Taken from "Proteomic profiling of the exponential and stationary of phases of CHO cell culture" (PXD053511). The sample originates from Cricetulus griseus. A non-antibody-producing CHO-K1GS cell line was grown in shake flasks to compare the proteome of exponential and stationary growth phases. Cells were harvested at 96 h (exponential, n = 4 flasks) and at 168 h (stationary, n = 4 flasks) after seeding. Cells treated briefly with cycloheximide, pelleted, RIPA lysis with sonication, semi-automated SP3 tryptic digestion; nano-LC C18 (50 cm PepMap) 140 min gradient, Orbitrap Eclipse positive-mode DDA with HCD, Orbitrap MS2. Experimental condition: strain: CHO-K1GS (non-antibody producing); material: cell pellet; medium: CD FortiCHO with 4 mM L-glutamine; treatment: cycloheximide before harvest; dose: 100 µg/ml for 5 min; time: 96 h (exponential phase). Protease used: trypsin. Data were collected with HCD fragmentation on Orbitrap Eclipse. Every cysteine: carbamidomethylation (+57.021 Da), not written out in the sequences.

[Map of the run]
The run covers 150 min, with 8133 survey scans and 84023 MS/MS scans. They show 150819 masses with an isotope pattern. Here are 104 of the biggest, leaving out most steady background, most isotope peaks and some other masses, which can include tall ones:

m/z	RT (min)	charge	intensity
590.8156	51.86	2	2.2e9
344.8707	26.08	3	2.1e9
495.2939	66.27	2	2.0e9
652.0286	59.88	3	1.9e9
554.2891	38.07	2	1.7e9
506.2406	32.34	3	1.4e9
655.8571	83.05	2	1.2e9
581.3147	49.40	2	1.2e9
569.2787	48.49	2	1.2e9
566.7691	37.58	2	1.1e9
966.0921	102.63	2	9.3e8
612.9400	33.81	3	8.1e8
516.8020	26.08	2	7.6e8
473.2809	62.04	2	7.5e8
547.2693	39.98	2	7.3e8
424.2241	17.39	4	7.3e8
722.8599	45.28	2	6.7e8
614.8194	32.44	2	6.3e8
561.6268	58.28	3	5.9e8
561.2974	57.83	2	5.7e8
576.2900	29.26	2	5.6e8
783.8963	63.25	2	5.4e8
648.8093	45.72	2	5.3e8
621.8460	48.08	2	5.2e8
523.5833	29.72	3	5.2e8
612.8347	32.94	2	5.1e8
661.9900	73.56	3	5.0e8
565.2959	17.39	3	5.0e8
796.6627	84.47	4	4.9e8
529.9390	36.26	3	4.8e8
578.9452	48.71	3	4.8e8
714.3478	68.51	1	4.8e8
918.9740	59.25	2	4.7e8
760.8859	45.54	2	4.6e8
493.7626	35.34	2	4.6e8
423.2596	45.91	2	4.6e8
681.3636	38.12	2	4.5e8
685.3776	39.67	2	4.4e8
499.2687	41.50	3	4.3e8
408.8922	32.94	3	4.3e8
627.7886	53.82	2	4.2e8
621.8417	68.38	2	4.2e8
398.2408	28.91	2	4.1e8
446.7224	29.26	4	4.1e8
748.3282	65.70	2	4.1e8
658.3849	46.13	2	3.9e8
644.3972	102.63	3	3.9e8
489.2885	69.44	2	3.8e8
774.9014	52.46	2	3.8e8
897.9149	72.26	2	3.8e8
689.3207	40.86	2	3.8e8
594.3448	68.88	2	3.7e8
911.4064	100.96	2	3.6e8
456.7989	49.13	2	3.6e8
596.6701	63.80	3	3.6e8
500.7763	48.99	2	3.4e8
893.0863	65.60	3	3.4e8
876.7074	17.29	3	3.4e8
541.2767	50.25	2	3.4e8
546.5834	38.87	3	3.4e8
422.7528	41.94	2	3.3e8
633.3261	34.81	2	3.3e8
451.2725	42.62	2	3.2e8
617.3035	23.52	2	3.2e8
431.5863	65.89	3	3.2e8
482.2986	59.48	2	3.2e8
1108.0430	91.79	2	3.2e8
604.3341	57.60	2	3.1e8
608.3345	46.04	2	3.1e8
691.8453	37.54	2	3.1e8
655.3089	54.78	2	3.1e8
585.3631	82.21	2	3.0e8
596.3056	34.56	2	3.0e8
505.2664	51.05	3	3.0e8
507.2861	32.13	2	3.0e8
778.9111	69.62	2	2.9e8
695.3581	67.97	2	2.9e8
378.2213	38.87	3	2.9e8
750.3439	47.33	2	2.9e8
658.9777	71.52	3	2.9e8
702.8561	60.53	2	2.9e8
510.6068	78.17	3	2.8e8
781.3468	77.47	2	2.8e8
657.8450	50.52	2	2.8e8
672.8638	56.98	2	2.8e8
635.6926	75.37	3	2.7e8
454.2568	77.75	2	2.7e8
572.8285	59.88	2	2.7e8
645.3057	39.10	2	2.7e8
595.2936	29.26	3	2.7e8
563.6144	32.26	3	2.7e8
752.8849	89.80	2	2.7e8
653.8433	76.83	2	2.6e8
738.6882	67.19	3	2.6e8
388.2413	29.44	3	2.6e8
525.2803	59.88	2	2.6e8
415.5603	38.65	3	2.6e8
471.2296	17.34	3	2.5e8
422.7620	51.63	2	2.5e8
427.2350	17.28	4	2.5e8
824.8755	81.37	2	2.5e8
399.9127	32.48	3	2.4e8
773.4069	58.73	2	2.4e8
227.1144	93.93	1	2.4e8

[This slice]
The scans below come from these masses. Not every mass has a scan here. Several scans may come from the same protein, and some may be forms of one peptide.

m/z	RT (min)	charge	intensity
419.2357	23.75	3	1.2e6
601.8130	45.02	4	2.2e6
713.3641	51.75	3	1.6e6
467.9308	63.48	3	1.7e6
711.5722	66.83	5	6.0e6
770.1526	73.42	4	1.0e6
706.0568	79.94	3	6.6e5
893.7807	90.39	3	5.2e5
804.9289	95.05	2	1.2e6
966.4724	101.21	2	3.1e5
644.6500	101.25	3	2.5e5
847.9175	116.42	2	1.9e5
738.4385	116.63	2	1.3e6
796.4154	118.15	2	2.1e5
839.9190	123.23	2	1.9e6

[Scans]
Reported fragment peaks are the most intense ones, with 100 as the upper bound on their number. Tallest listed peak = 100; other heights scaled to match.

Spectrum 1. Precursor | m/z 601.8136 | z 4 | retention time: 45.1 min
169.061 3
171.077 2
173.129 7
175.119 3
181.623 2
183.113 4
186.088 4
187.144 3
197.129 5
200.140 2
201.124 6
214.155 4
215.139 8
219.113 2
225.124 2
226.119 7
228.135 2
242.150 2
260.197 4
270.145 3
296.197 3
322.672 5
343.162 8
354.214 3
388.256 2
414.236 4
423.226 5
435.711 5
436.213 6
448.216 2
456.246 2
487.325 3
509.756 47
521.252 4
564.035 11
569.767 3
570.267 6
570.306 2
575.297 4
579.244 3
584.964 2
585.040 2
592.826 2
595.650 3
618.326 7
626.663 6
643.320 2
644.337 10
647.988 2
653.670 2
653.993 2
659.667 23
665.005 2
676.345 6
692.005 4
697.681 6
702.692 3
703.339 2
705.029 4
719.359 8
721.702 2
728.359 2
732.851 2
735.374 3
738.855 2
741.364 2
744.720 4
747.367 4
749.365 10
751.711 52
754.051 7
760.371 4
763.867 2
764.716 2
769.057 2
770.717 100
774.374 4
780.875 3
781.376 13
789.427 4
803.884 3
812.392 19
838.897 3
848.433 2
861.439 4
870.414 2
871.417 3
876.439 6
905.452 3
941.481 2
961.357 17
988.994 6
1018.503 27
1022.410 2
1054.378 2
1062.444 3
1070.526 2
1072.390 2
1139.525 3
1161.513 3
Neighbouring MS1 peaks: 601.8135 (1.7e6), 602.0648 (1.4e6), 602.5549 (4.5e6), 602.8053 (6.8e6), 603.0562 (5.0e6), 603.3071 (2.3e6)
Candidate sequences:
* VTLNPQKPQAEQEENKFTFR (prob. 99%)
Protein: Anaphase-promoting complex subunit 1 (Anapc1, A0A8C2N0R8)
Identified fragments: y1 at 175.119, y4 at 570.306, y7 at 941.481, y8 at 1070.526, y12++ at 763.867, y13++ at 812.392, y14++ at 876.439, y16++ at 988.994, y16+++ at 659.667, y17+++ at 697.681, y18+++ at 735.374, y19+++ at 769.057, b2 at 201.124, y13-NH3++ at 803.884, b2-H2O at 183.113, b3-H2O at 296.197, a2 at 173.129

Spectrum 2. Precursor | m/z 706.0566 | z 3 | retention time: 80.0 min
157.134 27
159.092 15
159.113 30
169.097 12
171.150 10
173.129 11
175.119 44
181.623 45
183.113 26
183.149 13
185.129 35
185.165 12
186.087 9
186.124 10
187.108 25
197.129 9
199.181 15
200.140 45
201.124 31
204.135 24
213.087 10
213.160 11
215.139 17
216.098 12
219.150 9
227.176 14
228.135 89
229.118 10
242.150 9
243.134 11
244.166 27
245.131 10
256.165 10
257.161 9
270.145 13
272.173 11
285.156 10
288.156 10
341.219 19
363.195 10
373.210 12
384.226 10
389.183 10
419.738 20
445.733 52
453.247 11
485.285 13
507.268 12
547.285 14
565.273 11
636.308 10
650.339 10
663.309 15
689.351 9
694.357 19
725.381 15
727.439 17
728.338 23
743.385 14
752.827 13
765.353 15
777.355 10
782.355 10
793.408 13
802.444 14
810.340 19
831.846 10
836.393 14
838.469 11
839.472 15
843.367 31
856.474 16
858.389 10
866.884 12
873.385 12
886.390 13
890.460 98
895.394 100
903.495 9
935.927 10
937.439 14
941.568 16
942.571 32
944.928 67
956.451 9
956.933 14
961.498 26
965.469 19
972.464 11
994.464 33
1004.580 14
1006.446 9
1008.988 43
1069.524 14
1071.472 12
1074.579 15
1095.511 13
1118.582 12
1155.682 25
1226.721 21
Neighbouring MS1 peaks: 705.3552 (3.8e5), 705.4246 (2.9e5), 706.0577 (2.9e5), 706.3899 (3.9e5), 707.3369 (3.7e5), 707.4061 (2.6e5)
Candidate sequences:
* SVPTTVAVSSLLAPAATQSSTK (prob. 60%)
Protein: RING-type E3 ubiquitin transferase (Znf598, A0A8C2MQG2), if the peptide is right
Identified fragments: y8 at 793.408, y9 at 890.460, y9++ at 445.733, y10 at 961.498, y11 at 1074.579, b2 at 187.108, b2-H2O at 169.097, a2 at 159.113, a3 at 256.165

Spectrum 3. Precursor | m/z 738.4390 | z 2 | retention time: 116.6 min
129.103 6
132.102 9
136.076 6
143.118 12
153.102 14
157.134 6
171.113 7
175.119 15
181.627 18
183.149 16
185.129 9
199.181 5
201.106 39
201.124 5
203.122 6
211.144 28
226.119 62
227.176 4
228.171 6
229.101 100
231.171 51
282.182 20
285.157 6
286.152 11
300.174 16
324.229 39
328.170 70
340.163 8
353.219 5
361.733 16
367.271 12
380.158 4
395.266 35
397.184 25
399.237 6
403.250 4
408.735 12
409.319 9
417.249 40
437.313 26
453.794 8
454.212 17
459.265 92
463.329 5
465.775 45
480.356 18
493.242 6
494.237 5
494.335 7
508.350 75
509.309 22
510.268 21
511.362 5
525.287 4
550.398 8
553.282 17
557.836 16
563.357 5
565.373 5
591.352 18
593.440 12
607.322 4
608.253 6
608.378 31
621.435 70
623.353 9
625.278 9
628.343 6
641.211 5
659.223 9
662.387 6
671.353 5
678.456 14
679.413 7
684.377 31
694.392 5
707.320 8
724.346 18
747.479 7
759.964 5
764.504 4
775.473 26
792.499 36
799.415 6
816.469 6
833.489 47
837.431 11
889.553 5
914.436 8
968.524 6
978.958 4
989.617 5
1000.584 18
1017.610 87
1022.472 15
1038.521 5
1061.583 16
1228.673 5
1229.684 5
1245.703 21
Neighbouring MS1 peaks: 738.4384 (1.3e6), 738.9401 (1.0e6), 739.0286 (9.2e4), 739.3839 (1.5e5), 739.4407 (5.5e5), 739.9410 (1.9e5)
Candidate sequences:
* LAPLLLGNPQPMVL (prob. 99%)
Protein: Anaphase-promoting complex subunit 1 (Anapc1, A0A8C2N0R8)
Identified fragments: y1 at 132.102, y2 at 231.171, y4 at 459.265, y6 at 684.377, y9 at 968.524, b2 at 185.129, b3 at 282.182, b4 at 395.266, b5 at 508.350, b6 at 621.435, b7 at 678.456, b8 at 792.499, b9 at 889.553, b10 at 1017.610, b12 at 1245.703, b8-NH3 at 775.473, b10-NH3 at 1000.584, b12-NH3 at 1228.673, a2 at 157.134, a4 at 367.271, a5 at 480.356, a6 at 593.440, a8 at 764.504, a10 at 989.617, int LGN at 285.157, int PLL at 324.229, int PMV at 328.170, int NPQ at 340.163, int GNPQ at 397.184, int PLLL at 437.313, int PQPM at 454.212, int PLLLG at 494.335, int PQPMV at 553.282, int PLLLGN at 608.378, b12-NH3 iso1 at 1229.684

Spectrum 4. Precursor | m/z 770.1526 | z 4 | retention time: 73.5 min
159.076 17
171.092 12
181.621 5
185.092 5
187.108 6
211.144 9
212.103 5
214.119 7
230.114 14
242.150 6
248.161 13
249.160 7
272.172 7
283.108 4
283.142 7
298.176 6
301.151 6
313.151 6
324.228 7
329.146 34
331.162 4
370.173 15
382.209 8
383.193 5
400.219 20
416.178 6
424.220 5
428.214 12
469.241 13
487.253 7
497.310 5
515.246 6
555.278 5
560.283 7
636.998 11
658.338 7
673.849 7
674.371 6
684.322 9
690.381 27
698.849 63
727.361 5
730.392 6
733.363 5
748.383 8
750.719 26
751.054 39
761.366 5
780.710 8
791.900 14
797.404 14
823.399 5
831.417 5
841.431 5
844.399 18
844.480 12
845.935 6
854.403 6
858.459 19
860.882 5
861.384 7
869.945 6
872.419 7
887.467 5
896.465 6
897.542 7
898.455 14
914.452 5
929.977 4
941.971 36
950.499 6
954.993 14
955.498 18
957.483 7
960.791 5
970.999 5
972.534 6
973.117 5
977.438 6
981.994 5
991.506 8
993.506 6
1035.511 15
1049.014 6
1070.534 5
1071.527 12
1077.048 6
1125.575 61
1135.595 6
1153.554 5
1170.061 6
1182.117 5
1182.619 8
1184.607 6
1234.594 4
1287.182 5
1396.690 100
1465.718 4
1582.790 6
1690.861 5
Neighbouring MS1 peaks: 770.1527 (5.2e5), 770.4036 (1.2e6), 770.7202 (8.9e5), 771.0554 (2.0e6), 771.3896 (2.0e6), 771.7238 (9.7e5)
Candidate sequences:
* TGATSSPLLPPDHIPKPSGAEQVLEFSSSK (prob. 99%)
Protein: RING-type E3 ubiquitin transferase (Znf598, A0A8C2MQG2)
Identified fragments: y5 at 555.278, y6 at 684.322, y7 at 797.404, y8 at 896.465, y14 at 1465.718, y14++ at 733.363, y16 at 1690.861, y16++ at 845.935, y18++ at 970.999, y20++ at 1077.048, y21++ at 1125.575, y21+++ at 750.719, y22++ at 1182.117, y24++ at 1287.182, y24+++ at 858.459, y25+++ at 887.467, b2 at 159.076, b3 at 230.114, b4 at 331.162, b3-H2O at 212.103, b4-H2O at 313.151, int SPL at 298.176, int PLL at 324.228, int PPDHI at 560.283, y21+++ iso1 at 751.054, y22++ iso1 at 1182.619
Probable co-eluting peptide: GGVDVSGGVSVPDINLGEGHMSVK, charge 3, m/z 770.72; its peaks: b3 at 214.119, b4 at 329.146, b5 at 428.214, b6 at 515.246, y6 at 658.338, y8 at 844.399, b11 at 914.452, y9 at 957.483, y10 at 1071.527, y11 at 1184.607, y13 at 1396.690, y15 at 1582.790

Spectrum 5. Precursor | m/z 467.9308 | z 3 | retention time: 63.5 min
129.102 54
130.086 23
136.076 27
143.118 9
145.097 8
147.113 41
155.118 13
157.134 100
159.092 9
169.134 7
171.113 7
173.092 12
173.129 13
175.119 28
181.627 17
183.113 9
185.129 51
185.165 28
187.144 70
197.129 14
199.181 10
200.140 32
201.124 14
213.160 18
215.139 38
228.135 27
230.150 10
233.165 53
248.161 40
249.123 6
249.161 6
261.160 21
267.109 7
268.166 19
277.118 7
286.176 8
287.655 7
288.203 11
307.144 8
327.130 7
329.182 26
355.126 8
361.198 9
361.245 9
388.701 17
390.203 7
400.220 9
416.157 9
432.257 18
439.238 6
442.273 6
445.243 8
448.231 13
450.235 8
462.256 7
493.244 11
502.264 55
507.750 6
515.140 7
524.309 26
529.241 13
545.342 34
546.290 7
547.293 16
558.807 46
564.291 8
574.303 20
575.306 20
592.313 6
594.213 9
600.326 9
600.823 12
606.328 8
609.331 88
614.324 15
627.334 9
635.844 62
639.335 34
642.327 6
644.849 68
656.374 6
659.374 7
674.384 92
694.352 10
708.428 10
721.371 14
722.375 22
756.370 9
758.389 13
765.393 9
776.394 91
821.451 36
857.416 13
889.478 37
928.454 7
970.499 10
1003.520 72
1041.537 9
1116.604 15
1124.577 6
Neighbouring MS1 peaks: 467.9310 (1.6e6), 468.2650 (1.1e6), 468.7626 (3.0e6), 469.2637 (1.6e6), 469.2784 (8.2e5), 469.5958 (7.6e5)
Candidate sequences:
* LATLNIHDYLTK (prob. 99%)
Protein: Anaphase-promoting complex subunit 1 (Anapc1, A0A8C2N0R8)
Identified fragments: y1 at 147.113, y2 at 248.161, y3 at 361.245, y4 at 524.309, y5 at 639.335, y6 at 776.394, y6++ at 388.701, y7 at 889.478, y7++ at 445.243, y8 at 1003.520, y8++ at 502.264, y9 at 1116.604, y9++ at 558.807, y10++ at 609.331, y11++ at 644.849, b2 at 185.129, b3 at 286.176, b9 at 1041.537, y1-H2O at 129.102, y1-NH3 at 130.086, y2-H2O at 230.150, y6-H2O at 758.389, y10-H2O++ at 600.326, y10-NH3++ at 600.823, y11-H2O++ at 635.844, b3-H2O at 268.166, a2 at 157.134, p-NH3+++ at 462.256, int AT-CO at 145.097, int AT at 173.092, int TL-CO at 187.144, int TL-H2O at 197.129, int LN-CO at 200.140, int TL at 215.139, int LN at 228.135, int TLN at 329.182, int ATLN at 400.220, int HDY at 416.157, int IHDY at 529.241, immonium Y at 136.076
Probable co-eluting peptide: LFELTGVR, charge 2, m/z 467.77; its peaks: y1 at 175.119, b2 at 261.160, b3 at 390.203, y4 at 432.257, y5 at 545.342, y6 at 674.384, y7 at 821.451

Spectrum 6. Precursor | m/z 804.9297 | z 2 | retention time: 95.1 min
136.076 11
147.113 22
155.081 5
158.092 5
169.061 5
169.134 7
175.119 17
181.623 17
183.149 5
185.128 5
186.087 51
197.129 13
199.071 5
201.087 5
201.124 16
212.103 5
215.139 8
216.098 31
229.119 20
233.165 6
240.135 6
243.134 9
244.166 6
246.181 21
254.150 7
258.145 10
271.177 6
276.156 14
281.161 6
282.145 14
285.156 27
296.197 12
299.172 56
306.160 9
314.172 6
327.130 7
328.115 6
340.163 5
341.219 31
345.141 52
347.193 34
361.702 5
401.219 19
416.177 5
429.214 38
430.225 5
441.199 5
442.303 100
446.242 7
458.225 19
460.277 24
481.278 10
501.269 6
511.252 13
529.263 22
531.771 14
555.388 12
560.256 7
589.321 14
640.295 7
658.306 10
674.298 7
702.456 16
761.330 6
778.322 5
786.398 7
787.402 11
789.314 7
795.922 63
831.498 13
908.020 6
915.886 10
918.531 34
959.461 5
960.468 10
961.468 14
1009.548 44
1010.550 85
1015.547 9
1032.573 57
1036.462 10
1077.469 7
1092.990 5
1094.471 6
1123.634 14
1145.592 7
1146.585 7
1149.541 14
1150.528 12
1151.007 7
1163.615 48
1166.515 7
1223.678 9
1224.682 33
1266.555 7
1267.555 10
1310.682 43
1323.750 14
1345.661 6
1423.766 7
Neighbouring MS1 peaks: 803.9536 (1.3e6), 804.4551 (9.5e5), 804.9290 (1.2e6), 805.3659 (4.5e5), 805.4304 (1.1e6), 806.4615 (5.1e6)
Candidate sequences:
* QGLFMNSEFLPVVK (prob. 99%)
Protein: Anaphase-promoting complex subunit 1 (Anapc1, A0A8C2N0R8)
Identified fragments: y1 at 147.113, y2 at 246.181, y4 at 442.303, y5 at 555.388, y6 at 702.456, y7 at 831.498, y8 at 918.531, y9 at 1032.573, y10 at 1163.615, y11 at 1310.682, y12 at 1423.766, b2 at 186.087, b3 at 299.172, b4 at 446.242, y9-NH3 at 1015.547, y10-NH3 at 1146.585, b2-NH3 at 169.061, b3-H2O at 281.161, b3-NH3 at 282.145, b4-NH3 at 429.214, b5-NH3 at 560.256, b6-NH3 at 674.298, b7-NH3 at 761.330, b9-H2O at 1036.462, b10-H2O at 1149.541, b10-NH3 at 1150.528, b12-H2O at 1345.661, a2 at 158.092, a3 at 271.177, p-H2O++ at 795.922, int PV-CO at 169.134, int PV at 197.129, int PVV at 296.197

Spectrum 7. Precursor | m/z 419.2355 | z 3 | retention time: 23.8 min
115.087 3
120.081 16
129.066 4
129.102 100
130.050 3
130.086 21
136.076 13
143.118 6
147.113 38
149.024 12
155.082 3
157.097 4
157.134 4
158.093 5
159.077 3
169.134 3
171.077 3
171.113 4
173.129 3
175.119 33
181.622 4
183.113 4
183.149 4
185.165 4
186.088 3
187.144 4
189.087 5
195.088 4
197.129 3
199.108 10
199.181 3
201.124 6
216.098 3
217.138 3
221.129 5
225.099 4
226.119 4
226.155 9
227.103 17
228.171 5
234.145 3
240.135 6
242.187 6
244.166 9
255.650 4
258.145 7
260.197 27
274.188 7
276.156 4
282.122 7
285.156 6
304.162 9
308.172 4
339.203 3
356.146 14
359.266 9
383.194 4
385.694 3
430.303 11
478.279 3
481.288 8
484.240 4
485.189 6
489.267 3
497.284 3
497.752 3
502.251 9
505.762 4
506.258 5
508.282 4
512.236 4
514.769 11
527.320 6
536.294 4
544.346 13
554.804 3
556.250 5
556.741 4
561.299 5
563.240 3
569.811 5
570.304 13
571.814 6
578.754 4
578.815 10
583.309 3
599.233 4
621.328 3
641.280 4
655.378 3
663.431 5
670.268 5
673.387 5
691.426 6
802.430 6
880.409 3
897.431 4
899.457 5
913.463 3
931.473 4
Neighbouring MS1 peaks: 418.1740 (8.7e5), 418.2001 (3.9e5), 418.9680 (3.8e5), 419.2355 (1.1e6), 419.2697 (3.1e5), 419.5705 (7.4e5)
Candidate sequences:
* VKPEEENAVLK (prob. 99%)
Protein: Anaphase-promoting complex subunit 1 (Anapc1, A0A8C2N0R8)
Identified fragments: y1 at 147.113, y2 at 260.197, y3 at 359.266, y4 at 430.303, y5 at 544.346, y6 at 673.387, y7 at 802.430, y8 at 931.473, y9++ at 514.769, y10++ at 578.815, b2 at 228.171, b5 at 583.309, b8 at 897.431, y1-H2O at 129.102, y1-NH3 at 130.086, y2-H2O at 242.187, y5-NH3 at 527.320, y6-H2O at 655.378, y8-H2O at 913.463, y9-H2O++ at 505.762, y9-NH3++ at 506.258, y10-H2O++ at 569.811, y10-NH3++ at 570.304, b8-NH3 at 880.409, int NAV at 285.156, int PEE at 356.146, int KPEE at 484.240, int PEEE at 485.189, int PEEEN at 599.233, int PEEENA at 670.268

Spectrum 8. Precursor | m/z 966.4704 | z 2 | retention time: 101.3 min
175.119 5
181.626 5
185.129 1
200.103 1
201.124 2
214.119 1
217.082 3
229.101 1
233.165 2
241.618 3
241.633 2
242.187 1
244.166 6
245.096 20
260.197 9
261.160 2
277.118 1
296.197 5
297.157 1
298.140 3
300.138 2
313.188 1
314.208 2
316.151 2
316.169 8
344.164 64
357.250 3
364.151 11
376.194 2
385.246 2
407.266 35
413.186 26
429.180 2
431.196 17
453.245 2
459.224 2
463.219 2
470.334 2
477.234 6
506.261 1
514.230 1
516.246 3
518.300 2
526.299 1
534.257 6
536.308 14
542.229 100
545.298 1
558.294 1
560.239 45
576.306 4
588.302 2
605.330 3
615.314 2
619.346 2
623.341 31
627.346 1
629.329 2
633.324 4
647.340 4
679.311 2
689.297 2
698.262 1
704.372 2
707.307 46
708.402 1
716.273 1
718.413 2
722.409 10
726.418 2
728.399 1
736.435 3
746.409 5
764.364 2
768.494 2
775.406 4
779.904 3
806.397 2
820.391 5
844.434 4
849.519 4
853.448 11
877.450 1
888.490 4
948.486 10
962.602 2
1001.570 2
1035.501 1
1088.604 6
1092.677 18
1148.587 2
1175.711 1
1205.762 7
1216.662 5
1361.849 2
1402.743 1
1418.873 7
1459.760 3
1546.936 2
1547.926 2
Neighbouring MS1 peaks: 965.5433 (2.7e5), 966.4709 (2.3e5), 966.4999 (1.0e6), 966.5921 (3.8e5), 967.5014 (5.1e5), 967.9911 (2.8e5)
Candidate sequences:
* EDPMGWQSLLAQTVSNR (prob. 90%)
Protein: Anaphase-promoting complex subunit 1 (Anapc1, A0A8C2N0R8)
Identified fragments: y1 at 175.119, y3 at 376.194, y5 at 576.306, y6 at 704.372, y7 at 775.406, y8 at 888.490, y9 at 1001.570, y10 at 1088.604, y11 at 1216.662, y12 at 1402.743, y13 at 1459.760, y15++ at 844.434, b6 at 716.273, y5-H2O at 558.294, b6-H2O at 698.262, a2 at 217.082

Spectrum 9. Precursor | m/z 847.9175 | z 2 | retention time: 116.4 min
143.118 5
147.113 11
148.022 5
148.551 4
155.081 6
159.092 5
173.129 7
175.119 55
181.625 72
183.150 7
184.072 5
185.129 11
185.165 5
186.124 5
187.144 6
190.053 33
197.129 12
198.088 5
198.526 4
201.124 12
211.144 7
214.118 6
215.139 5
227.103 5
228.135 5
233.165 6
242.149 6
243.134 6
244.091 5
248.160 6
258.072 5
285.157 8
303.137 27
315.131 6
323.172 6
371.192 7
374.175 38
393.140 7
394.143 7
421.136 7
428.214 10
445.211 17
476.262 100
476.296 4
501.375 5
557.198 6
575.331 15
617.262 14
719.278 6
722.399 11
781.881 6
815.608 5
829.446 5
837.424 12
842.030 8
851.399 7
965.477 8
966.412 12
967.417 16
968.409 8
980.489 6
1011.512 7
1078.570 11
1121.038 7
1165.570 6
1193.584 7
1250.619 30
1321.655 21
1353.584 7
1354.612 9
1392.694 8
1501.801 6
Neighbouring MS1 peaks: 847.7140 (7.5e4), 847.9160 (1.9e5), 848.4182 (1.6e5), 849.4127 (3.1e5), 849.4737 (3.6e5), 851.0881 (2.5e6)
Candidate sequences:
* (+42.01)-M(+15.99)IAAGDLQDFVPFGR (prob. 99%)
Protein: Anaphase-promoting complex subunit 1 (Anapc1, A0A8C2N0R8)
Identified fragments: y1 at 175.119, y4 at 476.262, y5 at 575.331, y6 at 722.399, y7 at 837.424, y8 at 965.477, y9 at 1078.570, y11 at 1250.619, y12 at 1321.655, y13 at 1392.694, b1 at 190.053, b2 at 303.137, b3 at 374.175, b4 at 445.211, b6 at 617.262, int IA at 185.129, int VP at 197.129, int LQ at 242.149, int QD at 244.091, int AAGD at 315.131

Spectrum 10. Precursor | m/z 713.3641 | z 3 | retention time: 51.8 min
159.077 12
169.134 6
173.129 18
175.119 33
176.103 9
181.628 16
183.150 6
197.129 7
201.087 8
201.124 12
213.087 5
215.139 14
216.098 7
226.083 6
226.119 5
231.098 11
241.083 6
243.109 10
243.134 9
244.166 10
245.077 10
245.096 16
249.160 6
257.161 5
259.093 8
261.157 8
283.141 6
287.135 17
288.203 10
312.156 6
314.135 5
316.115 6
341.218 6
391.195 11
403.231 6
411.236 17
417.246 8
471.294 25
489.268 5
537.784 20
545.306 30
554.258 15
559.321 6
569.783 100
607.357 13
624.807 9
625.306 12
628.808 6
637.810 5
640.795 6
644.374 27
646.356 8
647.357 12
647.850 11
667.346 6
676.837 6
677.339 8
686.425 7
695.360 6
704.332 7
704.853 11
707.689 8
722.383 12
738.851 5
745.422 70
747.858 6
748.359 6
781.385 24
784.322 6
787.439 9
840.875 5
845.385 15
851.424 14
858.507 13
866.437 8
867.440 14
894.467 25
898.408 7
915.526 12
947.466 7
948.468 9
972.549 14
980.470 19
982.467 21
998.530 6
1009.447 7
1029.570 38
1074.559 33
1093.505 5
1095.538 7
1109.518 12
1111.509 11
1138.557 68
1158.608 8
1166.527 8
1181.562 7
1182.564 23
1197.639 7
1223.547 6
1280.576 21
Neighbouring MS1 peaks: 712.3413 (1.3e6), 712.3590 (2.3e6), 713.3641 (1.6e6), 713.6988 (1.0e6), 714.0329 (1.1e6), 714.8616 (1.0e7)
Candidate sequences:
* KGGPAPVDEEEGGGLTVQELR (prob. 99%)
Protein: RING-type E3 ubiquitin transferase (Znf598, A0A8C2MQG2)
Identified fragments: y1 at 175.119, y2 at 288.203, y3 at 417.246, y4 at 545.306, y5 at 644.374, y6 at 745.422, y7 at 858.507, y8 at 915.526, y9 at 972.549, y10 at 1029.570, y11 at 1158.608, y18++ at 948.468, b5 at 411.236, b7 at 607.357, b8 at 722.383, b9 at 851.424, b10 at 980.470, b11 at 1109.518, b12 at 1166.527, b13 at 1223.547, b14 at 1280.576, b14++ at 640.795, b16++ at 747.858, b3-NH3 at 226.119, b16-H2O++ at 738.851, p-NH3+++ at 707.689, int GGPA at 283.141, int PVD at 312.156, int EEG at 316.115, b16++ iso1 at 748.359

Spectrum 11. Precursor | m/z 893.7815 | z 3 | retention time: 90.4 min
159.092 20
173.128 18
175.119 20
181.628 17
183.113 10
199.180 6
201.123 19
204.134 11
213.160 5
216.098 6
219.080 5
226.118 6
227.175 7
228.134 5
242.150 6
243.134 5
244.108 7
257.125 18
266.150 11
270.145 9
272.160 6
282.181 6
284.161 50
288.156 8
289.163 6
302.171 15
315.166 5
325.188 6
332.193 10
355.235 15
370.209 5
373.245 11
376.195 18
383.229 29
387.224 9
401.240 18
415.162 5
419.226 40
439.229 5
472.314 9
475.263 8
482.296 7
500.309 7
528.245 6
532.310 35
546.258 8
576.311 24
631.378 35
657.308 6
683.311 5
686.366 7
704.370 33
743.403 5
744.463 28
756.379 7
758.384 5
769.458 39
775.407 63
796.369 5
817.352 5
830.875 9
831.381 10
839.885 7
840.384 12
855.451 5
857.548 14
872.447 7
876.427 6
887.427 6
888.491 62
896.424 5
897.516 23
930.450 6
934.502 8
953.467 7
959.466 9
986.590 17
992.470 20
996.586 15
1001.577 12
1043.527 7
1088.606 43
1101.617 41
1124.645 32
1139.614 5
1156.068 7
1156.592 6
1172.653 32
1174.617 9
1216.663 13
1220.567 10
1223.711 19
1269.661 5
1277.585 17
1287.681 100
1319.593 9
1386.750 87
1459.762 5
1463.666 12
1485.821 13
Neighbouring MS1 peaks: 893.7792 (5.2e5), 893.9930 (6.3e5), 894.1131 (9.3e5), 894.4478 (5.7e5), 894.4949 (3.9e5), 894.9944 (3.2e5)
Against scan 8, the neutral mass is about 747.40 Da heavier. The peaks in common include scan 8's y5, y6, y7, y8, y9, y10, y11 and y13. Shifted by that mass: scan 8's b6 to 1463.666 (b13 here).
Candidate sequences:
* AGQLSYKEDPMGWQSLLAQTVSNR (prob. 99%)
Protein: Anaphase-promoting complex subunit 1 (Anapc1, A0A8C2N0R8)
Identified fragments: y1 at 175.119, y2 at 289.163, y3 at 376.195, y4 at 475.263, y5 at 576.311, y6 at 704.370, y7 at 775.407, y8 at 888.491, y9 at 1001.577, y10 at 1088.606, y11 at 1216.663, y13 at 1459.762, b3 at 257.125, b4 at 370.209, b8++ at 439.229, b9 at 992.470, b11 at 1220.567, b12 at 1277.585, b13 at 1463.666, b14++ at 796.369, b15++ at 839.885, b16++ at 896.424, y6-H2O at 686.366, y7-NH3 at 758.384, b15-H2O++ at 830.875, int TVS-H2O at 270.145, int TVS at 288.156, immonium W at 159.092, b15-H2O++ iso1 at 831.381, b15++ iso1 at 840.384
Probable co-eluting peptide: LSTVVDADEIIVLSQGK, charge 2, m/z 894.00; its peaks: b2 at 201.123, y2 at 204.134, b3 at 302.171, y3 at 332.193, b4 at 401.240, y4 at 419.226, b5 at 500.309, y5 at 532.310, y6 at 631.378, y7 at 744.463, y8 at 857.548, y9 at 986.590, b10 at 1043.527, y10 at 1101.617, y11 at 1172.653, y12 at 1287.681, y13 at 1386.750, y14 at 1485.821

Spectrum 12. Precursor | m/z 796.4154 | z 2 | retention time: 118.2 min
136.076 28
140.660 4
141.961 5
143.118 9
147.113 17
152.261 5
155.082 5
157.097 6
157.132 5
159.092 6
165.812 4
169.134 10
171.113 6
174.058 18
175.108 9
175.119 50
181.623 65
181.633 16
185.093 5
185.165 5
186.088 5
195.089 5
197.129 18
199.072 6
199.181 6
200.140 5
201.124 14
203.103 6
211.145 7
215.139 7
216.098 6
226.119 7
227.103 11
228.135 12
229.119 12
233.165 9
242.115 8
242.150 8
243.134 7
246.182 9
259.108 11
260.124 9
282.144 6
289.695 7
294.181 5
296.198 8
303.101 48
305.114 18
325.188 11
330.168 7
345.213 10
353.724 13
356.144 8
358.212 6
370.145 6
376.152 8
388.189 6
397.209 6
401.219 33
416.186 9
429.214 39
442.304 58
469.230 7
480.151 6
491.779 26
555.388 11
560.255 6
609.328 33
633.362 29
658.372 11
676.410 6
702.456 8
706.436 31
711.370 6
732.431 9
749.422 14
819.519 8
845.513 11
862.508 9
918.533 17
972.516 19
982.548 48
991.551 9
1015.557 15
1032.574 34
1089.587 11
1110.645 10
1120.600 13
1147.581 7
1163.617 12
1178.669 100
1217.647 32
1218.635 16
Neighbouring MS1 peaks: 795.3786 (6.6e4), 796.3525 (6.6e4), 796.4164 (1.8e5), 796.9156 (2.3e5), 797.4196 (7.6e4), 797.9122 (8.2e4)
Compared with scan 6, the neutral mass is about 17.03 Da lighter. The peaks in common include scan 6's y1, y2, y4, y5, y6, y8, y9 and y10. Shifted by that mass: scan 6's b3 to 282.144, b4 to 429.214.
Candidate sequences:
* (-17.03)-QGLFMNSEFLPVVK (prob. 99%)
Protein: Anaphase-promoting complex subunit 1 (Anapc1, A0A8C2N0R8)
Identified fragments: y1 at 147.113, y2 at 246.182, y4 at 442.304, y5 at 555.388, y6 at 702.456, y8 at 918.533, y9 at 1032.574, y10 at 1163.617, b3 at 282.144, b4 at 429.214, b5 at 560.255, y9-NH3 at 1015.557, a4 at 401.219

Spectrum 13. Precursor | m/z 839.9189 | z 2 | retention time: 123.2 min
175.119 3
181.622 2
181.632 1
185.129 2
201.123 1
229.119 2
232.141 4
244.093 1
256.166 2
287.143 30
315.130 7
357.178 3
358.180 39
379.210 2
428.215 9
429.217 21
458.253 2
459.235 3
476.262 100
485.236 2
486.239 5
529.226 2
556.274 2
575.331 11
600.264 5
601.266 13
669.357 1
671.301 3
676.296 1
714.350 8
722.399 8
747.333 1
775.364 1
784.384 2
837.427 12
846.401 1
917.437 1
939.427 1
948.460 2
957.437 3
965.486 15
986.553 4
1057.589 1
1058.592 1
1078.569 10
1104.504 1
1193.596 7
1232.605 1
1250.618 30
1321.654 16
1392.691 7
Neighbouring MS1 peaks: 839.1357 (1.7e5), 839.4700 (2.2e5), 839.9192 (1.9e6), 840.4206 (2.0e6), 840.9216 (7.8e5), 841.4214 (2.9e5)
Compared with scan 9, the neutral mass is about 16.00 Da lighter. Recurring here: that scan's y5, y6, y7, y8, y9, y11, y12 and y13. Moved by the same mass: that scan's b2 to 287.143, b3 to 358.180, b4 to 429.217, b6 to 601.266.
Candidate sequences:
* (+42.01)-MIAAGDLQDFVPFGR (prob. 99%)
Protein: Anaphase-promoting complex subunit 1 (Anapc1, A0A8C2N0R8)
Identified fragments: y1 at 175.119, y2 at 232.141, y3 at 379.210, y4 at 476.262, y5 at 575.331, y6 at 722.399, y7 at 837.427, y8 at 965.486, y9 at 1078.569, y10 at 1193.596, y11 at 1250.618, y12 at 1321.654, y13 at 1392.691, b2 at 287.143, b3 at 358.180, b4 at 429.217, b5 at 486.239, b6 at 601.266, b7 at 714.350, b9 at 957.437, b10 at 1104.504, y4-H2O at 458.253, y4-NH3 at 459.235, y8-NH3 at 948.460, y11-H2O at 1232.605, b9-H2O at 939.427, int IA at 185.129, int DL-CO at 201.123, int DL at 229.119, int QD at 244.093, int IAA at 256.166, int AAGD at 315.130, int DLQ at 357.178

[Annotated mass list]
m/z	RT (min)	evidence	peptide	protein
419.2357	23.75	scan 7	VKPEEENAVLK	Anapc1
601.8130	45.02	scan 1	VTLNPQKPQAEQEENKFTFR	Anapc1
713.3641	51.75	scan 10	KGGPAPVDEEEGGGLTVQELR	Znf598
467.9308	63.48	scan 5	LATLNIHDYLTK	Anapc1
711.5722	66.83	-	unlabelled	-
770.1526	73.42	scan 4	TGATSSPLLPPDHIPKPSGAEQVLEFSSSK	Znf598
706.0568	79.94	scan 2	SVPTTVAVSSLLAPAATQSSTK (uncertain)	Znf598, if the peptide is right
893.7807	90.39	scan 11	AGQLSYKEDPMGWQSLLAQTVSNR	Anapc1
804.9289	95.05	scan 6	QGLFMNSEFLPVVK	Anapc1
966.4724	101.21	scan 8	EDPMGWQSLLAQTVSNR	Anapc1
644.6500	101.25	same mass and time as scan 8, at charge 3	EDPMGWQSLLAQTVSNR	Anapc1
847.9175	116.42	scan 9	(+42.01)-M(+15.99)IAAGDLQDFVPFGR	Anapc1
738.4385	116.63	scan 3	LAPLLLGNPQPMVL	Anapc1
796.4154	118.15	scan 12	(-17.03)-QGLFMNSEFLPVVK	Anapc1
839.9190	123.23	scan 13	(+42.01)-MIAAGDLQDFVPFGR	Anapc1

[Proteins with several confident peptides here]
- Scans 1, 3, 5, 6, 7, 8, 9, 11, 12 and 13: 8 peptides of Anaphase-promoting complex subunit 1 (Anapc1, A0A8C2N0R8). These scans cover residues 11-25, 274-284, 899-918, 1188-1199, 1703-1726, 1836-1849 and 1931-1944 of its 1944 residues.
- Scans 4 and 10: 2 peptides of RING-type E3 ubiquitin transferase (Znf598, A0A8C2MQG2). These scans cover residues 541-561 and 595-624 of its 904 residues. Scan 2 may belong here too.